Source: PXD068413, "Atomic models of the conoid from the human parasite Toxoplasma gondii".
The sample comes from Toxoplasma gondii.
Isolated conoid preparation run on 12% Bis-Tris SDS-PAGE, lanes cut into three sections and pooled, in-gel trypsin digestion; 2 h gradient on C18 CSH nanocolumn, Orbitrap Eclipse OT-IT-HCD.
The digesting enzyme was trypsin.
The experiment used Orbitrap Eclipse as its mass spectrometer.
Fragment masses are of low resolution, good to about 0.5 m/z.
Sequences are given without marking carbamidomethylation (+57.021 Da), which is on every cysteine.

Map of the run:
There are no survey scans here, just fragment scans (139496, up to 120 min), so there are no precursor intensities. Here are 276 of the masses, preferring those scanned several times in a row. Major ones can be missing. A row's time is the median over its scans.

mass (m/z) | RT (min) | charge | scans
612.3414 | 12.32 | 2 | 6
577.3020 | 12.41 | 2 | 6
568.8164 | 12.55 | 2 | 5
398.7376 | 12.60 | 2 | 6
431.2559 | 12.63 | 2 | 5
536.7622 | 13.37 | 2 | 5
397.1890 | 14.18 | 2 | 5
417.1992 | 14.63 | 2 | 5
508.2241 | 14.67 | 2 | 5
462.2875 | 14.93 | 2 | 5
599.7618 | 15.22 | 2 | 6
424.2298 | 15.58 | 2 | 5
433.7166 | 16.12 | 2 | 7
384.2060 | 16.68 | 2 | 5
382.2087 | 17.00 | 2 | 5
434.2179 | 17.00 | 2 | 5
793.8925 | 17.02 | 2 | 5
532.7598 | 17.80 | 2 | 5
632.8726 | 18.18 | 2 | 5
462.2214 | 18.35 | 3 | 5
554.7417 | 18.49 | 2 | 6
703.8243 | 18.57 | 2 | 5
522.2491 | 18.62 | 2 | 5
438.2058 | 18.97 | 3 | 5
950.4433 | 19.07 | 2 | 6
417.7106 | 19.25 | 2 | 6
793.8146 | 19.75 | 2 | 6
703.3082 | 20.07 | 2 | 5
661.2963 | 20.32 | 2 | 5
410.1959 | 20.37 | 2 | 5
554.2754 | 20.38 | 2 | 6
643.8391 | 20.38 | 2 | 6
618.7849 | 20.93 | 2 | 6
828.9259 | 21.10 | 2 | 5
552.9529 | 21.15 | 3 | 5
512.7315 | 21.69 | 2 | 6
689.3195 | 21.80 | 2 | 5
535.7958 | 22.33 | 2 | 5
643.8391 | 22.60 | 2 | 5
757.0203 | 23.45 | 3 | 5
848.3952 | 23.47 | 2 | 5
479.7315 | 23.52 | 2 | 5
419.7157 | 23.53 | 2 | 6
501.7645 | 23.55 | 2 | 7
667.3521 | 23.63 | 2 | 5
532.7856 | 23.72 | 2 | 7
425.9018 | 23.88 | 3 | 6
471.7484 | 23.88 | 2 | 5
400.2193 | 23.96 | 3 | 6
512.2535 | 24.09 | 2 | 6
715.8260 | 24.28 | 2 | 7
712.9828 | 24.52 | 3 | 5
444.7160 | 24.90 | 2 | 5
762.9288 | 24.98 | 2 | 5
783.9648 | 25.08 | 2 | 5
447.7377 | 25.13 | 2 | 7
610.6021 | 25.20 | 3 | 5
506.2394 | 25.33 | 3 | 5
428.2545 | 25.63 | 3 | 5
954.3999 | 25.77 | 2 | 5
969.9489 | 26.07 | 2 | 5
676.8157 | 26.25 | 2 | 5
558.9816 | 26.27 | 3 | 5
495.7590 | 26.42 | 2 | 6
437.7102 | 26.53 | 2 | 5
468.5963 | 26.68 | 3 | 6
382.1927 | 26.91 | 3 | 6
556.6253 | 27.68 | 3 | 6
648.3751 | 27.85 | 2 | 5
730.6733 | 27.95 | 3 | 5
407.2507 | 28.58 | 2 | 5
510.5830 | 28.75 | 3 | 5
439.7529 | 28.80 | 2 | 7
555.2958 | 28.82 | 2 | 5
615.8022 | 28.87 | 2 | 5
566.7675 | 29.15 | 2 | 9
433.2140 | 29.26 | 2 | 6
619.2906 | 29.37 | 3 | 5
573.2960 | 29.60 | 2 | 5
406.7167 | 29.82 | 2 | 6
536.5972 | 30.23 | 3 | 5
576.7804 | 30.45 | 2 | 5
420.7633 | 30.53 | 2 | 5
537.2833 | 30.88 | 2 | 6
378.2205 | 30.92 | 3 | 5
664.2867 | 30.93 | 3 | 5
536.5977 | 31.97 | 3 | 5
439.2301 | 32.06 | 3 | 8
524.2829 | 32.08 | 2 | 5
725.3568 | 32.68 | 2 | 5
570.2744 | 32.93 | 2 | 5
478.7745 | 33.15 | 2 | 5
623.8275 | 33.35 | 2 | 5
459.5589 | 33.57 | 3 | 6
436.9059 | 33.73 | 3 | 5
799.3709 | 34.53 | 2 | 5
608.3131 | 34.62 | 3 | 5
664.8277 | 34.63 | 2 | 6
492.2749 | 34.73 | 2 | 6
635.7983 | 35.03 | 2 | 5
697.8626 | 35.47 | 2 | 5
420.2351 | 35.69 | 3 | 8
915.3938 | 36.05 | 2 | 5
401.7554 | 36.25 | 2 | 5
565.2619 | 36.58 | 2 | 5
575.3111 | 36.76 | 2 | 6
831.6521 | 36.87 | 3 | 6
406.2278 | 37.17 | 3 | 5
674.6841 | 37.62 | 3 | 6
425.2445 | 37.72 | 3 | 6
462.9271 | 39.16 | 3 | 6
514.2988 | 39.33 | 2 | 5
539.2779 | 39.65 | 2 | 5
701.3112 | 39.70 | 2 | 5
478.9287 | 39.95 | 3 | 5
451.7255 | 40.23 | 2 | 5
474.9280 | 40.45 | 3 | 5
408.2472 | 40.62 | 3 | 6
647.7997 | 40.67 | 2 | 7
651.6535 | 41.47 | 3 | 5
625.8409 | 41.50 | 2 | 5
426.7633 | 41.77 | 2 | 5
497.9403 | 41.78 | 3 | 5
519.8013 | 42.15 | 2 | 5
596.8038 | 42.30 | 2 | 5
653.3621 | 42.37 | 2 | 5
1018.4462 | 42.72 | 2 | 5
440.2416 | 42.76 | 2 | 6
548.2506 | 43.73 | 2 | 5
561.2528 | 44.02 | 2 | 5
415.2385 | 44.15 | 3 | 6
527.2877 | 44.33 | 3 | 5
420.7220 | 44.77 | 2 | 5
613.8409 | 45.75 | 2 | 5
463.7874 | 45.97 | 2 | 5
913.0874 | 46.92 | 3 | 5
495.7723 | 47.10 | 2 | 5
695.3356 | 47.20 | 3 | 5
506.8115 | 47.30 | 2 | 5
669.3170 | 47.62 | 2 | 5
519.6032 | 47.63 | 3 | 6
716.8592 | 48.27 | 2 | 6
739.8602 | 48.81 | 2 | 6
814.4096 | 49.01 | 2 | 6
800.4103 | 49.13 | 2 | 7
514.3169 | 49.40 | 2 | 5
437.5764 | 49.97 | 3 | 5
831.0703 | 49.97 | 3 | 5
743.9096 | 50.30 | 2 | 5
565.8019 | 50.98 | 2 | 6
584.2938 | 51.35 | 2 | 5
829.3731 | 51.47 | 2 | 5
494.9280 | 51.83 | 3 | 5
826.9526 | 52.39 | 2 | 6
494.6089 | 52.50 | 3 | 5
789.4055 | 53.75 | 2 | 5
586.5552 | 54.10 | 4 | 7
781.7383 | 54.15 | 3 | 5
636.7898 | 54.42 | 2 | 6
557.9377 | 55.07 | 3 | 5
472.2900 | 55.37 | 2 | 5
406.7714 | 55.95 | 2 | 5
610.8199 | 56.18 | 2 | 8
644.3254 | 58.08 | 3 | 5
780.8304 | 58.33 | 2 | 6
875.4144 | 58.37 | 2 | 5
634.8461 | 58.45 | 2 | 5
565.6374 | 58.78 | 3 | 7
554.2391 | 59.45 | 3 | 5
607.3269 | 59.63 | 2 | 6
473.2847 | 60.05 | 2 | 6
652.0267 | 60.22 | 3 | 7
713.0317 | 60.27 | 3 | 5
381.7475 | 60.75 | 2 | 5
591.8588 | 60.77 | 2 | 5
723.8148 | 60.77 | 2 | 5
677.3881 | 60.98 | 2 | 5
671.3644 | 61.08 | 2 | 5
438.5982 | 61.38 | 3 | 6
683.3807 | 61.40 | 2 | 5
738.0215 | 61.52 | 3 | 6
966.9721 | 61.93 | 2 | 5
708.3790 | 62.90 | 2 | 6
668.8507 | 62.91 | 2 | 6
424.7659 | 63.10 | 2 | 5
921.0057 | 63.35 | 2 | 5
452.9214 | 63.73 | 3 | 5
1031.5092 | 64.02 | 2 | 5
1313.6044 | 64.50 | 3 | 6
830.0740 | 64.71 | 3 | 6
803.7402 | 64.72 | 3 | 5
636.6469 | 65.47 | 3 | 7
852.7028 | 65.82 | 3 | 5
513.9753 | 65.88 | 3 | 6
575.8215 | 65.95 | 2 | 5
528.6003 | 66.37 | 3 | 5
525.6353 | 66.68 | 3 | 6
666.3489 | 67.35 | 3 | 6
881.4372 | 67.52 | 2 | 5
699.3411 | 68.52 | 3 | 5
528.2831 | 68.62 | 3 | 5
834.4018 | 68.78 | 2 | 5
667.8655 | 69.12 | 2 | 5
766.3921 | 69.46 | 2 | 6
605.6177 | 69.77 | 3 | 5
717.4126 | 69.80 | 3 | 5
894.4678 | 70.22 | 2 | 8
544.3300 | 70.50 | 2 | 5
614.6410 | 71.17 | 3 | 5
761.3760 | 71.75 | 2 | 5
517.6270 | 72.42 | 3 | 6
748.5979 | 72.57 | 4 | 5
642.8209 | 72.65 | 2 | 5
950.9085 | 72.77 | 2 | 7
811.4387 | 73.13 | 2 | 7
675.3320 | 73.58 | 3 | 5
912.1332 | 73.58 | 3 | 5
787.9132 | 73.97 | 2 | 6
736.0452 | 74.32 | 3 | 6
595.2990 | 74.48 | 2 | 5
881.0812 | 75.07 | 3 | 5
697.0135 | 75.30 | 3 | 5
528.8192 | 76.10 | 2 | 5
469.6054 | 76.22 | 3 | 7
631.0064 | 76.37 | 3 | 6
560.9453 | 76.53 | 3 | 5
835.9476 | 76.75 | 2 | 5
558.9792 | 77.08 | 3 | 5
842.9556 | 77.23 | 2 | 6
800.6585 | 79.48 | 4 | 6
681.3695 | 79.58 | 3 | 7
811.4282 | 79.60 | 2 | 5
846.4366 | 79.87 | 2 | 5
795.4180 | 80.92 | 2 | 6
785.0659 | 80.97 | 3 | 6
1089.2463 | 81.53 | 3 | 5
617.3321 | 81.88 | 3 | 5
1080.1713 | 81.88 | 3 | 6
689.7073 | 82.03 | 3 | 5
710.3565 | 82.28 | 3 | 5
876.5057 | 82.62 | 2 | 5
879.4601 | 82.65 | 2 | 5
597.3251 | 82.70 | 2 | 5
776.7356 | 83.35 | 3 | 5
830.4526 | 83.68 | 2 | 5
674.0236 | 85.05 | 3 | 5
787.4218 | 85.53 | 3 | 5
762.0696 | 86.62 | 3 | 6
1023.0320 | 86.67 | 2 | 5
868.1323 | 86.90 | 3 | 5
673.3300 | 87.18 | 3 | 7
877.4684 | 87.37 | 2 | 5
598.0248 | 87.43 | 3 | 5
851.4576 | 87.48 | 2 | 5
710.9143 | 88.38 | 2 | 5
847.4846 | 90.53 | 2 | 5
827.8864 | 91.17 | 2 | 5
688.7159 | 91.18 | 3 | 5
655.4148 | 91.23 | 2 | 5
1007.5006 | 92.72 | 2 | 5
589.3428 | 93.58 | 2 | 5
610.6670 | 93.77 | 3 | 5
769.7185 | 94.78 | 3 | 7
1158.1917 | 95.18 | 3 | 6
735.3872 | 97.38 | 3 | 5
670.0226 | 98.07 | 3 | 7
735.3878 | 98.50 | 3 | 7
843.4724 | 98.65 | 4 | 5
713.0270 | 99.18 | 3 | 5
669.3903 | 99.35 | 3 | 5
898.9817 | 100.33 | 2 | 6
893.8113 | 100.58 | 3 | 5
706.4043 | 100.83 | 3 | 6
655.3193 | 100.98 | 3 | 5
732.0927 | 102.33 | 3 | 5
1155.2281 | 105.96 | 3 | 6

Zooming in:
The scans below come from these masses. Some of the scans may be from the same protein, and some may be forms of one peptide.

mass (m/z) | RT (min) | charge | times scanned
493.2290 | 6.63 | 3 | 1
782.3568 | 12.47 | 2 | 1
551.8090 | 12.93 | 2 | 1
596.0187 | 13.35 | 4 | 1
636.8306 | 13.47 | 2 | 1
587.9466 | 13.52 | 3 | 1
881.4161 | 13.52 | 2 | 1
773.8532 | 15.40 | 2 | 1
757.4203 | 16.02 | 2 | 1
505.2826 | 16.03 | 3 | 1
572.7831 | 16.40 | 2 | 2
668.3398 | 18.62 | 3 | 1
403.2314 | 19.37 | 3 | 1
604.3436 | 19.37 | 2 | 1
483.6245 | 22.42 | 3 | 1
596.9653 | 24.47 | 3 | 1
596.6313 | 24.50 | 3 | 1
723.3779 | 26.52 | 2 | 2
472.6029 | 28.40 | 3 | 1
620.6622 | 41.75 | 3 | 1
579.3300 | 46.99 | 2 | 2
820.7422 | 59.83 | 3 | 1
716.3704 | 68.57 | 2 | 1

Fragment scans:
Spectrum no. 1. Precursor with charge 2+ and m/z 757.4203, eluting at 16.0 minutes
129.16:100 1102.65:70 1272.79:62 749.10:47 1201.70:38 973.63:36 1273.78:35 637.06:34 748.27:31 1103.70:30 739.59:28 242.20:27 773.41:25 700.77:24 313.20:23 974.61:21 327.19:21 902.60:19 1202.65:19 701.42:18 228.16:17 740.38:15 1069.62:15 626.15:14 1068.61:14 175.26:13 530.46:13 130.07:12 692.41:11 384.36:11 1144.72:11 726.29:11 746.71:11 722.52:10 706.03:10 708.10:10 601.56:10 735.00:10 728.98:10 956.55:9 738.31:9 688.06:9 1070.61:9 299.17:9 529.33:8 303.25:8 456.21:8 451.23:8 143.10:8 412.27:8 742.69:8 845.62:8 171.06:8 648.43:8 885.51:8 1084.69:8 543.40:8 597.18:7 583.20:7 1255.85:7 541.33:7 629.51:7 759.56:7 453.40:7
Peak labels: y2 +RK at 303.25 | y4 +NL at 530.46 | y6 +NE at 773.41 | y7 +E at 902.60 | y8 +A at 973.63 | y9 +E at 1102.65 | y10 +V at 1201.70 | y10++ at 601.56 | y11 +A at 1272.79 | y11++ at 637.06 | b2 +LK at 242.20 | b3 +A at 313.20 | b4 +V at 412.27 | b5 +E at 541.33 | y1-H2O at 129.16 | y7-NH3 at 885.51 | y9-H2O at 1084.69 | y11-NH3 at 1255.85 | a4 at 384.36 | y8-NH3 or a9 at 956.55 | p-H2O++ at 748.27 | y8 13C at 974.61 | y9 13C at 1103.70 | y10 13C at 1202.65 | y11 13C at 1273.78
Matches:
  LKAVEAENENLRK (confident, 99%)

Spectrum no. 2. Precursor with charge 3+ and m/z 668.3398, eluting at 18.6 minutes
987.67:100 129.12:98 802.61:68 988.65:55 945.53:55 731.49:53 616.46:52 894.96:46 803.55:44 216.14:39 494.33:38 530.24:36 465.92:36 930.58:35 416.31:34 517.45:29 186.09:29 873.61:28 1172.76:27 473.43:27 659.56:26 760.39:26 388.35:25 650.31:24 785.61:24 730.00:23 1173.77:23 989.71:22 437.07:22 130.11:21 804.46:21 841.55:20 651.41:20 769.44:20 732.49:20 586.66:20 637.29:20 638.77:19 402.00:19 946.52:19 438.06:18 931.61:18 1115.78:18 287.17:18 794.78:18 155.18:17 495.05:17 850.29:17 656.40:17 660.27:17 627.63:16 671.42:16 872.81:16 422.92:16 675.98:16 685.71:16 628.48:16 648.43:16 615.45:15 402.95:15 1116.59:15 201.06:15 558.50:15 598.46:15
Peak labels: y3 +KLK at 388.35 | y4 +E at 517.45 | y5 +V at 616.46 | y6 +D at 731.49 | y7 +A at 802.61 | y7++ at 402.00 | y8 +A at 873.61 | y9 +G at 930.58 | y9++ at 465.92 | y10 +G at 987.67 | y10++ at 494.33 | y12 +GA at 1115.78 | y12++ at 558.50 | y13 +G at 1172.76 | y16++ +TNA at 730.00 | y17++ +E at 794.78 | b2 +SK at 216.14 | b3 +A at 287.17 | b4 +E at 416.31 | b7 +ETN at 760.39 | b10 +AGG at 945.53 | b10++ at 473.43 | b19++ at 872.81 | y1-H2O at 129.12 | y5-H2O at 598.46 | y11++ or y17+++ at 530.24 | y17-H2O++ or y7-NH3 at 785.61 | y6 13C at 732.49 | y7 13C at 803.55 | y9 13C at 931.61 | b10 13C at 946.52 | y10 13C at 988.65 | y12 13C at 1116.59 | y13 13C at 1173.77
Matches:
  SKAEETNAGGAGGAADVEKLK (confident, 99%)

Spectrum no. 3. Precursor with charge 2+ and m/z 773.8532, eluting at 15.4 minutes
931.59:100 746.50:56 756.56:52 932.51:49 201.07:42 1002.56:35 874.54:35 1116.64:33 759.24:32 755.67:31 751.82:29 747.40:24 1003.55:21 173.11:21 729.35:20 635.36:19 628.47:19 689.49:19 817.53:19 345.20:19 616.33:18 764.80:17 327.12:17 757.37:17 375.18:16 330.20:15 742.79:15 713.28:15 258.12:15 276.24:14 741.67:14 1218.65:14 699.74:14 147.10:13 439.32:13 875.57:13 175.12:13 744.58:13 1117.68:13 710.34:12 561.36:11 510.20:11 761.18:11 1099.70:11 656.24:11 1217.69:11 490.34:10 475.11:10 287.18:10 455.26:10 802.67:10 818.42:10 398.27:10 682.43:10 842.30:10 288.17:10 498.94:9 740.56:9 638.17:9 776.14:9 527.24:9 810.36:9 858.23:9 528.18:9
Peak labels: y1 +K at 147.10 | y2 +E at 276.24 | y3 +V at 375.18 | y4 +D at 490.34 | y5 +A at 561.36 | y7 +GA at 689.49 | y8 +G at 746.50 | y9 +A at 817.53 | y10 +G at 874.54 | y11 +G at 931.59 | y12 +A at 1002.56 | y13 +N at 1116.64 | y14 +T at 1217.69 | b2 +AE at 201.07 | b3 +E at 330.20 | b6 +TNA at 616.33 | b5-H2O at 527.24 | b8-NH3 at 713.28 | a2 at 173.11 | p-H2O++ at 764.80 | y8 13C at 747.40 | y9 13C at 818.42 | y10 13C at 875.57 | y11 13C at 932.51 | y12 13C at 1003.55 | y13 13C at 1117.68
Matches:
  AEETNAGGAGGAADVEK (confident, 99%)

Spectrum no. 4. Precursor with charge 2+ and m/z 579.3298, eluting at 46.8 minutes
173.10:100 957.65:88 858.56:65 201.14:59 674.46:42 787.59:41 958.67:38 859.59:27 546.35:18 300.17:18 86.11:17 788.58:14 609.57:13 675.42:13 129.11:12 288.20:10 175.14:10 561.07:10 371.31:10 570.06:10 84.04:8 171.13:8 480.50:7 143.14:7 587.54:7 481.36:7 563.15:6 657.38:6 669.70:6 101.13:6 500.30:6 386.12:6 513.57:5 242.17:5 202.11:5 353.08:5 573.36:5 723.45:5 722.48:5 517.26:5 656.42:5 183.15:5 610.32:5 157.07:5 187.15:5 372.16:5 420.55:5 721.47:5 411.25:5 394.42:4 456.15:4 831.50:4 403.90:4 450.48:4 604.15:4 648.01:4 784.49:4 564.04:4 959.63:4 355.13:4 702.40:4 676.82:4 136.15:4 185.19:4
Peak labels: y1 +R at 175.14 | y2 +I at 288.20 | y4 +EE at 546.35 | y5 +Q at 674.46 | y6 +L at 787.59 | y6++ at 394.42 | y7 +A at 858.56 | y8 +V at 957.65 | b2 +TV at 201.14 | b3 +V at 300.17 | b4 +A at 371.31 | y1-H2O at 157.07 | y5-H2O at 656.42 | y5-NH3 at 657.38 | b2-H2O at 183.15 | b7-H2O at 723.45 | a2 at 173.10 | imm(L/I) at 86.11 | y5 13C at 675.42 | y6 13C at 788.58 | y7 13C at 859.59 | y8 13C at 958.67
Matches:
  TVVALQEEIR (confident, 99%)

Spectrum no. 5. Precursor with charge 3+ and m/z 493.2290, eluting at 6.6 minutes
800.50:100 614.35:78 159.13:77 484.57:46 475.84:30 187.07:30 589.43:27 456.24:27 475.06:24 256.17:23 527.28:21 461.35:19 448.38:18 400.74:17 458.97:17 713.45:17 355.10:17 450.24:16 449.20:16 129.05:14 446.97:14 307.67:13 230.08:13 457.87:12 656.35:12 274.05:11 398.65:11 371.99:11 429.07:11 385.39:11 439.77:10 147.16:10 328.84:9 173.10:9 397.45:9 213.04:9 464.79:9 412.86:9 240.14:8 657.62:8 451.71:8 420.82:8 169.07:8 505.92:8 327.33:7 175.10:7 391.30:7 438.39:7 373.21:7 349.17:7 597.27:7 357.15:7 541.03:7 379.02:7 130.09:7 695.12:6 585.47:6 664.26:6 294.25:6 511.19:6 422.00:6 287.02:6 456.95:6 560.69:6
Peak labels: y1 +R at 175.10 | y3 +M[Oxidation]K at 450.24 | y10++ at 541.03 | y11++ +P at 589.43 | b2 +DG at 173.10 | b3 +G at 230.08
Matches:
  DGGAPASGASQEM[Oxidation]KR (probable, 90%)

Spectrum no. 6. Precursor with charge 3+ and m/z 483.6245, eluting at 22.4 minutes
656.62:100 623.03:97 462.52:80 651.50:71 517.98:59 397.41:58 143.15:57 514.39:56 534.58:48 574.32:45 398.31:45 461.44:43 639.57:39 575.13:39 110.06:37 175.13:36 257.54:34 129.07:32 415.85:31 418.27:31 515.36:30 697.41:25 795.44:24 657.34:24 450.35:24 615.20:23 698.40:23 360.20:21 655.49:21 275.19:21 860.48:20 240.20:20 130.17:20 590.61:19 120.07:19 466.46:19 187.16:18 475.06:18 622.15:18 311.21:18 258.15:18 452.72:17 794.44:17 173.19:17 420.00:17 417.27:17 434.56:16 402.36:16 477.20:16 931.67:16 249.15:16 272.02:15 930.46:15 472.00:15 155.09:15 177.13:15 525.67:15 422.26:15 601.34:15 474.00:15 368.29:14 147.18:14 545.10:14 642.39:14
Peak labels: y1 +K at 147.18 | y3 +AG at 275.19 | y5 +AA at 417.27 | y6 +P at 514.39 | y7 +T at 615.20 | b4 at 450.35 | y1-H2O at 129.07 | y2-NH3 at 187.16 | imm(H) at 110.06
Matches:
  LKAHIASLTPAAAGK (probable, 95%)

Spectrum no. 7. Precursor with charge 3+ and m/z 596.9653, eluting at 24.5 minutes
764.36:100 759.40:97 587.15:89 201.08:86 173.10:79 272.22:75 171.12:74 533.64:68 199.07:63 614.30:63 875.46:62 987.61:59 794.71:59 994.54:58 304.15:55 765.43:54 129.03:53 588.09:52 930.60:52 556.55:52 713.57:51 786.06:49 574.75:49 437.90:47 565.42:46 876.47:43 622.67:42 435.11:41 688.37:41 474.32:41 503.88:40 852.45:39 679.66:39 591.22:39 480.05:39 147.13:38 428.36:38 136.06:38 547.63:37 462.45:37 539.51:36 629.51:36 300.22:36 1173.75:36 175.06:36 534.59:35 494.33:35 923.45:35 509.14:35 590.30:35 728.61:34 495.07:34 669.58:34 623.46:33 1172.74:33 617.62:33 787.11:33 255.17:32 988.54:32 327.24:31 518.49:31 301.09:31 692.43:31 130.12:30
Peak labels: y1 +K at 147.13 | y9 at 930.60 | y10 +G at 987.61 | y13 +GGA at 1172.74 | y14++ +A at 622.67 | y15++ +N at 679.66 | y17++ +ET at 794.71 | b2 +AE at 201.08 | a2 at 173.10 | y13++ or b14++ at 587.15 | y10 13C at 988.54
Matches:
  AEETNAGGAGGAADVEKLK as its M+1 isotope (confident, 99%)

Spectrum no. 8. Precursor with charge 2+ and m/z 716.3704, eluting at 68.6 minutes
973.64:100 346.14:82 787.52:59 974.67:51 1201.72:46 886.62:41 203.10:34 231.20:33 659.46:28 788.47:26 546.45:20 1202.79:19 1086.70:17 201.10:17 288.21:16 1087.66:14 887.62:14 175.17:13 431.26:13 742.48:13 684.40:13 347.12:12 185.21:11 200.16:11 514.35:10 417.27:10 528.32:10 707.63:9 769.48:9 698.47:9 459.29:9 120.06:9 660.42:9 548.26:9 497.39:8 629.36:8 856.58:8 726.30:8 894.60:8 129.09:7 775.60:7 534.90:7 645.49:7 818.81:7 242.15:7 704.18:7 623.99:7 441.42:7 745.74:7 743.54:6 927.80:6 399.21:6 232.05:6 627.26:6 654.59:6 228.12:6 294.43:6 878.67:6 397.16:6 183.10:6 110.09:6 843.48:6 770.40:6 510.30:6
Peak labels: y1 +R at 175.17 | y2 +L at 288.21 | y3 +E at 417.27 | y5 +LE at 659.46 | y6 +Q at 787.52 | y7 +V at 886.62 | y8 +S at 973.64 | y9 +I at 1086.70 | y10 +D at 1201.72 | b2 +TE at 231.20 | b3 +D at 346.14 | b4 +I at 459.29 | b6 +SV at 645.49 | y6-H2O at 769.48 | y9-H2O++ at 534.90 | b4-H2O at 441.42 | b6-H2O at 627.26 | a2 at 203.10 | a4 at 431.26 | b5-H2O or y4-H2O at 528.32 | y4 or b5 at 546.45 | p-H2O++ at 707.63 | y5 13C at 660.42 | y6 13C at 788.47 | y7 13C at 887.62 | y8 13C at 974.67 | y9 13C at 1087.66 | y10 13C at 1202.79
Matches:
  TEDISVQLEELR (confident, 99%)

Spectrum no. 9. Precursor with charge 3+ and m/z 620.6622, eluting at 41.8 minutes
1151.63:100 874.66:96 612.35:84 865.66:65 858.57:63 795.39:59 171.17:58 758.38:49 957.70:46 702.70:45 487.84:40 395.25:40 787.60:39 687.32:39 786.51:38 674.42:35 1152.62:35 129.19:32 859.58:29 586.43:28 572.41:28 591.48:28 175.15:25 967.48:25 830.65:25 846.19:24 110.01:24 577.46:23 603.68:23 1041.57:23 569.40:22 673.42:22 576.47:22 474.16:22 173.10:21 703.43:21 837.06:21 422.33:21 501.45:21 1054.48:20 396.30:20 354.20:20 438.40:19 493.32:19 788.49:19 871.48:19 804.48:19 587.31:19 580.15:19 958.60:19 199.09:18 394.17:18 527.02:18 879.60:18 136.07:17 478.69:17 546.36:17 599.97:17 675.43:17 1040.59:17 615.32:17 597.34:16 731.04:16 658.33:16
Compared with scan 4, this peptide measures about 702.32 Da heavier. Recurring here: that scan's y1, y4, y5, y6, y7 and y8.
Peak labels: y1 +R at 175.15 | y4 +EEI at 546.36 | y5 +Q at 674.42 | y6 +L at 787.60 | y7 +A at 858.57 | y8 +V at 957.70 | y12++ at 687.32 | b6 at 703.43 | b7 +T at 804.48 | b12++ at 658.33 | b7-H2O or b14++ at 786.51 | y5 13C at 675.43 | y6 13C at 788.49 | y7 13C at 859.58 | y8 13C at 958.60
Matches:
  KEDDSKTVVALQEEIR (confident, 99%)

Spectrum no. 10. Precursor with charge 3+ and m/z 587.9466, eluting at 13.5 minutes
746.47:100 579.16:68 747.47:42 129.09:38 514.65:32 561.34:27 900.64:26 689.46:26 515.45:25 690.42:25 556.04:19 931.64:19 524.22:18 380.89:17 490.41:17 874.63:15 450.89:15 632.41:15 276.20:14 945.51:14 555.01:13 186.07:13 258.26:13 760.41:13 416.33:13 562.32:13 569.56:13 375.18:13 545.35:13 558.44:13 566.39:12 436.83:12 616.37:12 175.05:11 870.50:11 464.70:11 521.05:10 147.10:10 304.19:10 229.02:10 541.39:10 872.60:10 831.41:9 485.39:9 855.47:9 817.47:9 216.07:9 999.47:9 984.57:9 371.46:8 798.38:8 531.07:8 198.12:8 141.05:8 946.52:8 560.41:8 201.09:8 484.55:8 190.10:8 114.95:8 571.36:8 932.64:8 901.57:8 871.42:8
Compared with scan 3, the neutral mass is about 215.13 Da heavier. Shared peaks include that scan's y3, y4, y5, y7, y8, y9, y10 and y11. Shifted by that mass: that scan's b2 to 416.33 (b4 here), b3 to 545.35 (b5 here), b6 to 831.41 (b8 here).
Peak labels: y1 +K at 147.10 | y2 +E at 276.20 | y3 +V at 375.18 | y4 +D at 490.41 | y5 +A at 561.34 | y6 +A at 632.41 | y7 +G at 689.46 | y8 +G at 746.47 | y9 +A at 817.47 | y10 +G at 874.63 | y11 +G at 931.64 | b4 at 416.33 | b5 +E at 545.35 | b7 +TN at 760.41 | b7++ at 380.89 | b8 +A at 831.41 | b10 +GG at 945.51 | y1-H2O at 129.09 | y2-H2O at 258.26 | y12-H2O at 984.57 | b9-H2O at 870.50 | y5 13C at 562.32 | y8 13C at 747.47 | b9-H2O 13C at 871.42 | y11 13C at 932.64 | b10 13C at 946.52
Matches:
  SKAEETNAGGAGGAADVEK (confident, 99%)

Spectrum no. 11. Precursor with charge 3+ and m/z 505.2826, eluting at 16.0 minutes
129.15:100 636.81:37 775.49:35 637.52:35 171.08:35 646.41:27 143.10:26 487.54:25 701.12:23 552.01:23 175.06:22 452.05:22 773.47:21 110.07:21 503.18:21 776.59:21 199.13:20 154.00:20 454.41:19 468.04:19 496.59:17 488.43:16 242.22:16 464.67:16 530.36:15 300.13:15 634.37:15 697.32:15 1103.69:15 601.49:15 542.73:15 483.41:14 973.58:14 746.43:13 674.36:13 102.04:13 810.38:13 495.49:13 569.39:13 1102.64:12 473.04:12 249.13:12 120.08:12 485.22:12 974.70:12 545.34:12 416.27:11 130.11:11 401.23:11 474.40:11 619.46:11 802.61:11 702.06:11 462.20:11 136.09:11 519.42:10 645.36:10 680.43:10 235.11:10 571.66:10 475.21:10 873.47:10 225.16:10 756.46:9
Same neutral mass as scan 1, in a different charge state and at about the same time. Recurring here: scan 1's b2, y4, y6, y8, y9, y10++ and y11++.
Peak labels: y3 +LRK at 416.27 | y4 +N at 530.36 | y6 +NE at 773.47 | y7++ +E at 452.05 | y8 +A at 973.58 | y8++ at 487.54 | y9 +E at 1102.64 | y9++ at 552.01 | y10++ +V at 601.49 | y11++ +A at 636.81 | y12++ +K at 701.12 | b2 +LK at 242.22 | y1-H2O at 129.15 | b2-NH3 at 225.16
Matches:
  LKAVEAENENLRK (confident, 99%)

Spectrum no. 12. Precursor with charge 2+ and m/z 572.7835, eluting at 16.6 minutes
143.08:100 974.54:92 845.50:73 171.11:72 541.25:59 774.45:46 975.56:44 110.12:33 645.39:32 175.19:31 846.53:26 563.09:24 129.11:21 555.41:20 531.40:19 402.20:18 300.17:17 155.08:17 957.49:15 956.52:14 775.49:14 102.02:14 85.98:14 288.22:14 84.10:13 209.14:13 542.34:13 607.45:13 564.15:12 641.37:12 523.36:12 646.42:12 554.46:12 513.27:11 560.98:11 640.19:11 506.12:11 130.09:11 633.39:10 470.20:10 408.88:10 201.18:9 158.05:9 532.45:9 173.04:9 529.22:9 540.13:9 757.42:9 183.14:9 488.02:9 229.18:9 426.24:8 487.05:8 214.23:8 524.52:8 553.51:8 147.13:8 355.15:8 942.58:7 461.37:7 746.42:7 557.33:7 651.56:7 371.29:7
Peak labels: y1 +R at 175.19 | y2 +L at 288.22 | y3 +N at 402.20 | y4 +E at 531.40 | y5 +N at 645.39 | y6 +E at 774.45 | y7 +A at 845.50 | y8 +E at 974.54 | y8++ at 488.02 | b2 +AV at 171.11 | b3 +E at 300.17 | b4 +A at 371.29 | y6-NH3 at 757.42 | y8-H2O at 956.52 | y8-NH3 at 957.49 | a2 at 143.08 | a9 at 942.58 | y5 13C at 646.42 | y6 13C at 775.49 | y7 13C at 846.53 | y8 13C at 975.56
Matches:
  AVEAENENLR (confident, 99%)

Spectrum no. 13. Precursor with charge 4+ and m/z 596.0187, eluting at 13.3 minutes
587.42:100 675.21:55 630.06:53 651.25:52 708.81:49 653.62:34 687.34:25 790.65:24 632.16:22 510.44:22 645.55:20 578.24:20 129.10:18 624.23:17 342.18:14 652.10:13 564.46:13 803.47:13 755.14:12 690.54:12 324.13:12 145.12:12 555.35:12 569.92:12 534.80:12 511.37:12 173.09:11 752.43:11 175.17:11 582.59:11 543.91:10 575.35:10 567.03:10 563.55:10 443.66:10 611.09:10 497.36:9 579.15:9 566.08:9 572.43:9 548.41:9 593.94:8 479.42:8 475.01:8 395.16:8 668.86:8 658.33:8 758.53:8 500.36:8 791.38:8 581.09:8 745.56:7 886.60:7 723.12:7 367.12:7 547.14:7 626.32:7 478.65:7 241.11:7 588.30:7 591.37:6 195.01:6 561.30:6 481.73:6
Peak labels: y1 +R at 175.17 | y4 +ENE at 547.14 | y5 +Q at 675.21 | y6 +K at 803.47 | y9++ +QAM[Oxidation] at 575.35 | y11++ +ET at 690.54 | y12++ +E at 755.14 | y13++ +A at 790.65 | y16+++ +GEK at 632.16 | y17+++ +G at 651.25 | y19+++ +TA at 708.81 | y5-NH3 at 658.33 | b2-H2O at 241.11 | b3-H2O at 342.18 | b16+++ or y14+++ at 569.92
Matches:
  EETAGGEKAEETQAM[Oxidation]KQENER (confident, 99%)

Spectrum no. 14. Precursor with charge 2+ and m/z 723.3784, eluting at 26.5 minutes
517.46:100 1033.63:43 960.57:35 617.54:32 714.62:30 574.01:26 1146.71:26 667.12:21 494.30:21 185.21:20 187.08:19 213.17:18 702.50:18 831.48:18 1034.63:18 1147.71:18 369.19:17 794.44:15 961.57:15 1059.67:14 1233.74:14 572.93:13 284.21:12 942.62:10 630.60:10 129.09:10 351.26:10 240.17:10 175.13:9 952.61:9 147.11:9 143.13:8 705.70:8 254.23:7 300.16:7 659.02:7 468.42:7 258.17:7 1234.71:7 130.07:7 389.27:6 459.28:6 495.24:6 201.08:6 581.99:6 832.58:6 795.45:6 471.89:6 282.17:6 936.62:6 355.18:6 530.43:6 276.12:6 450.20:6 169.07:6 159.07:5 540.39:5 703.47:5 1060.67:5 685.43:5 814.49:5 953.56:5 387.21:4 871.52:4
Peak labels: y1 +K at 147.11 | y2 +E at 276.12 | y3 +L at 389.27 | y4 +K at 517.46 | y6 +GQ at 702.50 | y7 +E at 831.48 | y8 +E at 960.57 | y9 +V at 1059.67 | y9++ at 530.43 | y10 +S at 1146.71 | y10++ at 574.01 | y11++ +I at 630.60 | y12++ +G at 659.02 | b2 +EG at 187.08 | b3 +I at 300.16 | b4 +S at 387.21 | y1-H2O at 129.09 | y2-H2O at 258.17 | y6-NH3 at 685.43 | y7-NH3 at 814.49 | y8-H2O at 942.62 | b2-H2O at 169.07 | b3-H2O at 282.17 | b4-H2O at 369.19 | b5-H2O at 468.42 | a2 at 159.07 | p-H2O++ at 714.62 | y6 13C at 703.47 | y7 13C at 832.58 | y8 13C at 961.57 | y9 13C at 1060.67 | y10 13C at 1147.71
Matches:
  EGISVEEGQKLEK (confident, 99%)

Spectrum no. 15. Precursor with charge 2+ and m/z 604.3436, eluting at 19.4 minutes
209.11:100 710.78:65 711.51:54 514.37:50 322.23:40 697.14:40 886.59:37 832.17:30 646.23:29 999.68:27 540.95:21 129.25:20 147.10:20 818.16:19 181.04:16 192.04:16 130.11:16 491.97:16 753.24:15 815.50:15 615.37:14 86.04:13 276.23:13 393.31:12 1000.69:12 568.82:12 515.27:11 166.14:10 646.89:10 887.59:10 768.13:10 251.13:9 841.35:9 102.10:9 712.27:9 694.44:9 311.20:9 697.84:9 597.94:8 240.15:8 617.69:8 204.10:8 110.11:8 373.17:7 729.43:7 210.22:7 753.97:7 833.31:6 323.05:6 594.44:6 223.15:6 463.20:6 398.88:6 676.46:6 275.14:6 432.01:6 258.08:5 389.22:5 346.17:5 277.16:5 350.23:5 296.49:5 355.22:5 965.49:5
Compared with scan 6, the neutral mass is about 241.18 Da lighter. Recurring here: scan 6's y1, y3, y6 and y7. Moved by the same mass: scan 6's b4 to 209.11 (b2 here).
Peak labels: y1 +K at 147.10 | y2 +G at 204.10 | y3 +A at 275.14 | y4 +A at 346.17 | y6 +PA at 514.37 | y7 +T at 615.37 | y9 +SL at 815.50 | y10 +A at 886.59 | y11 +I at 999.68 | y12++ +H at 568.82 | b2 +AH at 209.11 | b3 +I at 322.23 | b4 +A at 393.31 | b7 +SLT at 694.44 | b7-H2O at 676.46 | a2 at 181.04 | imm(L/I) at 86.04 | imm(H) at 110.11 | y6 13C at 515.27 | y10 13C at 887.59 | y11 13C at 1000.69
Matches:
  AHIASLTPAAAGK (confident, 99%)

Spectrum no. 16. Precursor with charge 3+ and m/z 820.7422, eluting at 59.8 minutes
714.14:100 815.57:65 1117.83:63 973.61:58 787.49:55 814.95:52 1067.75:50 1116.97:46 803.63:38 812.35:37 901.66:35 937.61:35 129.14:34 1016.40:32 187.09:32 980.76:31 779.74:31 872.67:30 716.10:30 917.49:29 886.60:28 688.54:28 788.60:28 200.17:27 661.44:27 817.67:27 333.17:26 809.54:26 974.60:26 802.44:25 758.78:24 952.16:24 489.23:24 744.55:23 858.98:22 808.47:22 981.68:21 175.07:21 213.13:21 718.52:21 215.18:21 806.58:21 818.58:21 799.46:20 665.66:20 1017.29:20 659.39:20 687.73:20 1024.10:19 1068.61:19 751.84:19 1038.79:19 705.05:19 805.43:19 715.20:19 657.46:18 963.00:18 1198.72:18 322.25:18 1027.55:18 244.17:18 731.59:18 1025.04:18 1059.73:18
Compared with scan 8, the neutral mass is about 1028.48 Da heavier. Shared peaks include scan 8's y1, y5, y6, y7 and y8.
Peak labels: y1 +R at 175.07 | y5 at 659.39 | y6 +Q at 787.49 | y7 +V at 886.60 | y8 +S at 973.61 | y16++ at 952.16 | y17++ +K at 1016.40 | b2 +GE at 187.09 | b3 +G at 244.17 | b8 at 802.44 | b13++ at 687.73 | b14++ +I at 744.55 | b17++ +SVQ at 901.66 | p-H2O+++ at 814.95 | y6 13C at 788.60 | y8 13C at 974.60
Matches:
  GEGEGKDEVKTEDISVQLEELR (confident, 99%)

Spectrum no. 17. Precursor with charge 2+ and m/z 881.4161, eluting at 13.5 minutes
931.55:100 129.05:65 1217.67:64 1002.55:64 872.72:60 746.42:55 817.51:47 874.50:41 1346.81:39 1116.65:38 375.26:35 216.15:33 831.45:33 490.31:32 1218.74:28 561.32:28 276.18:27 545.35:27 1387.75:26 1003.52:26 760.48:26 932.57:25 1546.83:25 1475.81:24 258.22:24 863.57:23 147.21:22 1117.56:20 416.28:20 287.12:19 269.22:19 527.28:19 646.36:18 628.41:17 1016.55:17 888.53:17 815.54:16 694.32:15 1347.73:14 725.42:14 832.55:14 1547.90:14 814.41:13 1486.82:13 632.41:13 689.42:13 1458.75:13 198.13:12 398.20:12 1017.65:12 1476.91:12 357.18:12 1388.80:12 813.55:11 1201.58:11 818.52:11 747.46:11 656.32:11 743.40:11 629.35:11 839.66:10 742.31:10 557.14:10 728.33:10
The same neutral mass as scan 10, at another charge and at about the same time. The peaks in common include that scan's y4, y5, y6, y7, y8, y9, y10 and y11.
Peak labels: y1 +K at 147.21 | y2 +E at 276.18 | y3 +V at 375.26 | y4 +D at 490.31 | y5 +A at 561.32 | y6 +A at 632.41 | y7 +G at 689.42 | y8 +G at 746.42 | y9 +A at 817.51 | y10 +G at 874.50 | y11 +G at 931.55 | y12 +A at 1002.55 | y13 +N at 1116.65 | y14 +T at 1217.67 | y15 +E at 1346.81 | y16 +E at 1475.81 | y17 +A at 1546.83 | b2 +SK at 216.15 | b3 +A at 287.12 | b4 +E at 416.28 | b5 +E at 545.35 | b6 +T at 646.36 | b7 +N at 760.48 | b8 +A at 831.45 | b9 +G at 888.53 | b11 +GA at 1016.55 | b14 +GGA at 1201.58 | b16 +AD at 1387.75 | b17 +V at 1486.82 | y2-H2O at 258.22 | b2-H2O at 198.13 | b3-H2O at 269.22 | b4-H2O at 398.20 | b5-H2O at 527.28 | b6-H2O at 628.41 | b7-NH3 at 743.40 | b8-H2O at 813.55 | b8-NH3 at 814.41 | y16-NH3 or a17 at 1458.75 | p-H2O++ at 872.72 | y8 13C at 747.46 | y9 13C at 818.52 | b8 13C at 832.55 | y11 13C at 932.57 | y12 13C at 1003.52 | b11 13C at 1017.65 | y13 13C at 1117.56 | y14 13C at 1218.74 | y15 13C at 1347.73 | b16 13C at 1388.80 | y16 13C at 1476.91 | y17 13C at 1547.90
Matches:
  SKAEETNAGGAGGAADVEK (confident, 99%)

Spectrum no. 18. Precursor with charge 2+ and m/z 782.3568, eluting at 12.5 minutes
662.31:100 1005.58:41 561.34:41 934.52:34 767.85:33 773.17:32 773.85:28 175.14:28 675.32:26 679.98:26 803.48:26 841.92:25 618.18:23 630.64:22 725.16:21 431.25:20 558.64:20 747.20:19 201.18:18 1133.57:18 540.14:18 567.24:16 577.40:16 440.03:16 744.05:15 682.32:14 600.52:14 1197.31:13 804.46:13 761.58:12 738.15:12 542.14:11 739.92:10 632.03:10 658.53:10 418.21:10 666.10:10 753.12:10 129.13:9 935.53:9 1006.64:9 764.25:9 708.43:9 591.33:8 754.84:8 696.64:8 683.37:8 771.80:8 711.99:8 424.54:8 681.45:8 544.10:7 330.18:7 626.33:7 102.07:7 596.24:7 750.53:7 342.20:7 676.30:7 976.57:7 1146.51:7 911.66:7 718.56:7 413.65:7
Against scan 13, this peptide measures about 817.35 Da lighter. Recurring here: scan 13's y1, y5 and y6.
Peak labels: y1 +R at 175.14 | y3 +NE at 418.21 | y5 +QE at 675.32 | y6 +K at 803.48 | y7 +M at 934.52 | y8 +A at 1005.58 | y9 +Q at 1133.57 | y9++ at 567.24 | y11++ +ET at 682.32 | y12++ +E at 747.20 | b2 +AE at 201.18 | b3 +E at 330.18 | b4 +T at 431.25 | b10 at 1146.51 | p-H2O++ at 773.17 | y5 13C at 676.30 | y6 13C at 804.46 | y7 13C at 935.53 | y8 13C at 1006.64
Matches:
  AEETQAMKQENER (confident, 99%)

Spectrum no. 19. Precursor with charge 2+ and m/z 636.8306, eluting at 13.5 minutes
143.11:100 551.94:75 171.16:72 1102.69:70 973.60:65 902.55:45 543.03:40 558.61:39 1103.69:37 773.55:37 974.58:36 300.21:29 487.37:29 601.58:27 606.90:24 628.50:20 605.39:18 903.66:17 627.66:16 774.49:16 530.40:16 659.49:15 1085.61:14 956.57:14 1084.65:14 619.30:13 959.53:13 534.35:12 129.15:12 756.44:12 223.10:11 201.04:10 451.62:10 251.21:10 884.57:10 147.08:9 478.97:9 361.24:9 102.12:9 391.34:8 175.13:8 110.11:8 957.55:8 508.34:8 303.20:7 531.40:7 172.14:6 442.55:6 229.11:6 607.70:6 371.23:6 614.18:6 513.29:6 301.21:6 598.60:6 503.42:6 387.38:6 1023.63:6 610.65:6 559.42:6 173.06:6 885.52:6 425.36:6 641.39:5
Relative to scan 12, this peptide measures about 128.09 Da heavier. Recurring here: that scan's b2, b3 and b4. Shifted by that mass: that scan's y1 to 303.20 (y2 here), y3 to 530.40 (y4 here), y4 to 659.49 (y5 here), y5 to 773.55 (y6 here), y6 to 902.55 (y7 here).
Peak labels: y1 +K at 147.08 | y2 +R at 303.20 | y4 +NL at 530.40 | y5 +E at 659.49 | y6 +N at 773.55 | y6++ at 387.38 | y7 +E at 902.55 | y8 +A at 973.60 | y8++ at 487.37 | y9 +E at 1102.69 | y9++ at 551.94 | y10++ +V at 601.58 | b2 +AV at 171.16 | b3 +E at 300.21 | b4 +A at 371.23 | y1-H2O at 129.15 | y5-H2O at 641.39 | y6-NH3 at 756.44 | y7-H2O at 884.57 | y8-NH3 at 956.57 | y9-H2O at 1084.65 | y9-NH3 at 1085.61 | y9-H2O++ at 543.03 | a2 at 143.11 | y4 13C at 531.40 | y6 13C at 774.49 | y7 13C at 903.66 | y8-NH3 13C at 957.55 | y8 13C at 974.58 | y9 13C at 1103.69
Matches:
  AVEAENENLRK (confident, 99%)

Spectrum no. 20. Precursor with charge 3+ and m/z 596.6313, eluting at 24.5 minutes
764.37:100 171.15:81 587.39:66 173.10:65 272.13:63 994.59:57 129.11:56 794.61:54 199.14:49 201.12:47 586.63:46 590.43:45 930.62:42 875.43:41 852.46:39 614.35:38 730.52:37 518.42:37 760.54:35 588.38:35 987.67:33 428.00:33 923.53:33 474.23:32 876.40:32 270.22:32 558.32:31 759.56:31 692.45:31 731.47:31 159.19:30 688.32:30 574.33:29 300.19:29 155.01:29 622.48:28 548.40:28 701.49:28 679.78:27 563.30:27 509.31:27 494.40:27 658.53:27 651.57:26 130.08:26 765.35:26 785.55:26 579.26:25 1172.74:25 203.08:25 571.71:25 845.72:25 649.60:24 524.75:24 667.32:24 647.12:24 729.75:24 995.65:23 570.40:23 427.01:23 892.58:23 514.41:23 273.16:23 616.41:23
Compared with scan 2, the neutral mass is about 215.13 Da lighter. The peaks in common include scan 2's y9, y10, y12++, y13 and y17++. Moved by the same mass, divided by the ion's charge: that scan's b4 to 201.12 (b2 here), y16++ to 622.48 (y14++ here).
Peak labels: y9 at 930.62 | y10 +G at 987.67 | y12++ +GA at 558.32 | y13 +G at 1172.74 | y14++ +A at 622.48 | y15++ +N at 679.78 | y17++ +ET at 794.61 | b2 +AE at 201.12 | y1-H2O at 129.11 | a2 at 173.10 | b14++ or y13++ at 586.63 | y5 or b6 at 616.41 | y7-NH3 or y17-H2O++ at 785.55
Matches:
  AEETNAGGAGGAADVEKLK (confident, 99%)

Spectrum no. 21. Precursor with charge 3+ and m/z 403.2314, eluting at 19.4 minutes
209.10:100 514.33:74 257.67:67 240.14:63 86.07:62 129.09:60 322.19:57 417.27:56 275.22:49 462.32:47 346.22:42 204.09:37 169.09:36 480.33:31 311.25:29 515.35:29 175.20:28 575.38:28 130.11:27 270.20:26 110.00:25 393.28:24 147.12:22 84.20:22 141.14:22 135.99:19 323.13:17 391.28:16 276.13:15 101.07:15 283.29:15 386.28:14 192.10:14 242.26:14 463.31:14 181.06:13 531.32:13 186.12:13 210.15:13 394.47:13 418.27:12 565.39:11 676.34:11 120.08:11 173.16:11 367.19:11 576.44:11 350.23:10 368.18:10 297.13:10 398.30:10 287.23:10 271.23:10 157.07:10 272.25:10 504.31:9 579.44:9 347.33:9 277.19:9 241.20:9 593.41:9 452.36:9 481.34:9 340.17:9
The same neutral mass as scan 15, at another charge and at about the same time. Shared peaks include scan 15's b2, b3, b4, y1, y2, y3, y4 and y6.
Peak labels: y1 +K at 147.12 | y2 +G at 204.09 | y3 +A at 275.22 | y4 +A at 346.22 | y5 +A at 417.27 | y6 +P at 514.33 | y6++ at 257.67 | b2 +AH at 209.10 | b3 +I at 322.19 | b4 +A at 393.28 | b5 +S at 480.33 | b6 +L at 593.41 | b6++ at 297.13 | b12++ at 531.32 | y1-H2O at 129.09 | y2-H2O at 186.12 | b6-H2O at 575.38 | imm(L/I) at 86.07 | imm(H) at 110.00 | y5 13C at 418.27 | b5 13C at 481.34 | y6 13C at 515.35 | b6-H2O 13C at 576.44
Matches:
  AHIASLTPAAAGK (confident, 99%)

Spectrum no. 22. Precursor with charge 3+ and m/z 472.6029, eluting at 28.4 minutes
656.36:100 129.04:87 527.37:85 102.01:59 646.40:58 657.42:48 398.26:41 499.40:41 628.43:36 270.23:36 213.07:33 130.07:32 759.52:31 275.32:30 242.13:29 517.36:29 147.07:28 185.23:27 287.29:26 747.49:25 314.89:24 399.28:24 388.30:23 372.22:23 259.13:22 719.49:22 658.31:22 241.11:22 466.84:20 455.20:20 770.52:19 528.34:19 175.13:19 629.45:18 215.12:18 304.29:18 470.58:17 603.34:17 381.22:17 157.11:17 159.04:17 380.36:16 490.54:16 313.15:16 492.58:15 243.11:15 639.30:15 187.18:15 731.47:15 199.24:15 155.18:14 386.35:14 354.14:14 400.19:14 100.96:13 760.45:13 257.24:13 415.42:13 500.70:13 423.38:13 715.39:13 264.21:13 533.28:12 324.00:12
Peak labels: y1 +K at 147.07 | y2 +K at 275.32 | y3 +L at 388.30 | y4 +E at 517.36 | y5 +E at 646.40 | y5++ at 324.00 | y6 +L at 759.52 | y6++ at 380.36 | b2 +RL at 270.23 | b3 +Q at 398.26 | b4 +E at 527.37 | b4++ at 264.21 | b5 +E at 656.36 | y2-H2O at 257.24 | b3-NH3 at 381.22 | a1 or y1-H2O at 129.04 | b4 13C at 528.34 | b5 13C at 657.42 | y6 13C at 760.45
Matches:
  RLQEELEELKK as its M+1 isotope (confident, 99%)

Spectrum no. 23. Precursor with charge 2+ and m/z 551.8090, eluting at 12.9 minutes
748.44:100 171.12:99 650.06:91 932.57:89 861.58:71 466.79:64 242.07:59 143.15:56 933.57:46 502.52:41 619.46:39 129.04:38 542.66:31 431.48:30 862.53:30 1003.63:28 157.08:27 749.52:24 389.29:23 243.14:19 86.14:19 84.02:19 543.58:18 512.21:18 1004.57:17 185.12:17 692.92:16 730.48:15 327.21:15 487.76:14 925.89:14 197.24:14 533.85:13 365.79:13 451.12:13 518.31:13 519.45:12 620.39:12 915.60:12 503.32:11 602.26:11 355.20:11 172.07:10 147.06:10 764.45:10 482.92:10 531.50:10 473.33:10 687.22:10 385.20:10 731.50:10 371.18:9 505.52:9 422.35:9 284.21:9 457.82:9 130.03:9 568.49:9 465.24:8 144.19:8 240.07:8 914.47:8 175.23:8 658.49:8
Peak labels: y1 +K at 147.06 | y3 +NK at 389.29 | y4 +E at 518.31 | y5 +T at 619.46 | y6 +E at 748.44 | y7 +L at 861.58 | y7++ at 431.48 | y8 +A at 932.57 | y8++ at 466.79 | y9 +A at 1003.63 | y9++ at 502.52 | b2 +VA at 171.12 | b3 +A at 242.07 | b4 +L at 355.20 | y8-H2O at 914.47 | a2 at 143.15 | a4 at 327.21 | p-H2O++ at 542.66 | imm(L/I) at 86.14 | y5 13C at 620.39 | y6 13C at 749.52 | y7 13C at 862.53 | y8 13C at 933.57 | y9 13C at 1004.57
Matches:
  VAALETENKK (confident, 99%)

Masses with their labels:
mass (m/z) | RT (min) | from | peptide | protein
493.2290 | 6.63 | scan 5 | DGGAPASGASQEM[Oxidation]KR | G protein gamma domain-containing protein (A0A7J6KFX7)
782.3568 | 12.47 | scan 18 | AEETQAMKQENER | G protein gamma domain-containing protein (A0A7J6KFX7)
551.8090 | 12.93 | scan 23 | VAALETENKK | G protein gamma domain-containing protein (A0A7J6KFX7)
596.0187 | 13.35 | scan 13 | EETAGGEKAEETQAM[Oxidation]KQENER | G protein gamma domain-containing protein (A0A7J6KFX7)
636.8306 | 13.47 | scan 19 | AVEAENENLRK | G protein gamma domain-containing protein (A0A7J6KFX7)
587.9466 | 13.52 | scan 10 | SKAEETNAGGAGGAADVEK | G protein gamma domain-containing protein (A0A7J6KFX7)
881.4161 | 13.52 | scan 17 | SKAEETNAGGAGGAADVEK | G protein gamma domain-containing protein (A0A7J6KFX7)
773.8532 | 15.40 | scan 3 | AEETNAGGAGGAADVEK | G protein gamma domain-containing protein (A0A7J6KFX7)
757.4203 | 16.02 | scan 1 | LKAVEAENENLRK | G protein gamma domain-containing protein (A0A7J6KFX7)
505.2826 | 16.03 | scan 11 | LKAVEAENENLRK | G protein gamma domain-containing protein (A0A7J6KFX7)
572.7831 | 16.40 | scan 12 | AVEAENENLR | G protein gamma domain-containing protein (A0A7J6KFX7)
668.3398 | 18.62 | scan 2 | SKAEETNAGGAGGAADVEKLK | G protein gamma domain-containing protein (A0A7J6KFX7)
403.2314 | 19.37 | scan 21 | AHIASLTPAAAGK | G protein gamma domain-containing protein (A0A7J6KFX7)
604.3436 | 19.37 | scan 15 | AHIASLTPAAAGK | G protein gamma domain-containing protein (A0A7J6KFX7)
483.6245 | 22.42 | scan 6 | LKAHIASLTPAAAGK | G protein gamma domain-containing protein (A0A7J6KFX7)
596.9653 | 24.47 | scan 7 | AEETNAGGAGGAADVEKLK as its M+1 isotope | G protein gamma domain-containing protein (A0A7J6KFX7)
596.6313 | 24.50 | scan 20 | AEETNAGGAGGAADVEKLK | G protein gamma domain-containing protein (A0A7J6KFX7)
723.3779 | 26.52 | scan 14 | EGISVEEGQKLEK | G protein gamma domain-containing protein (A0A7J6KFX7)
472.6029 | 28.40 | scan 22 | RLQEELEELKK as its M+1 isotope | G protein gamma domain-containing protein (A0A7J6KFX7)
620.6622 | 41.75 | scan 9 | KEDDSKTVVALQEEIR | G protein gamma domain-containing protein (A0A7J6KFX7)
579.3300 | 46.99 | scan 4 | TVVALQEEIR | G protein gamma domain-containing protein (A0A7J6KFX7)
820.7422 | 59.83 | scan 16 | GEGEGKDEVKTEDISVQLEELR | G protein gamma domain-containing protein (A0A7J6KFX7)
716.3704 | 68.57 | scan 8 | TEDISVQLEELR | G protein gamma domain-containing protein (A0A7J6KFX7)

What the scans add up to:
- Scans 1, 2, 3, 4, 5, 6, 7, 8, 9, 10, 11, 12, 13, 14, 15, 16, 17, 18, 19, 20, 21, 22 and 23: 19 peptides of G protein gamma domain-containing protein (TGRH88_005250, A0A7J6KFX7). These scans cover residues 2249-2269, 2567-2588, 2604-2628, 2633-2664, 2693-2708 and 2769-2806 of its 3402 residues.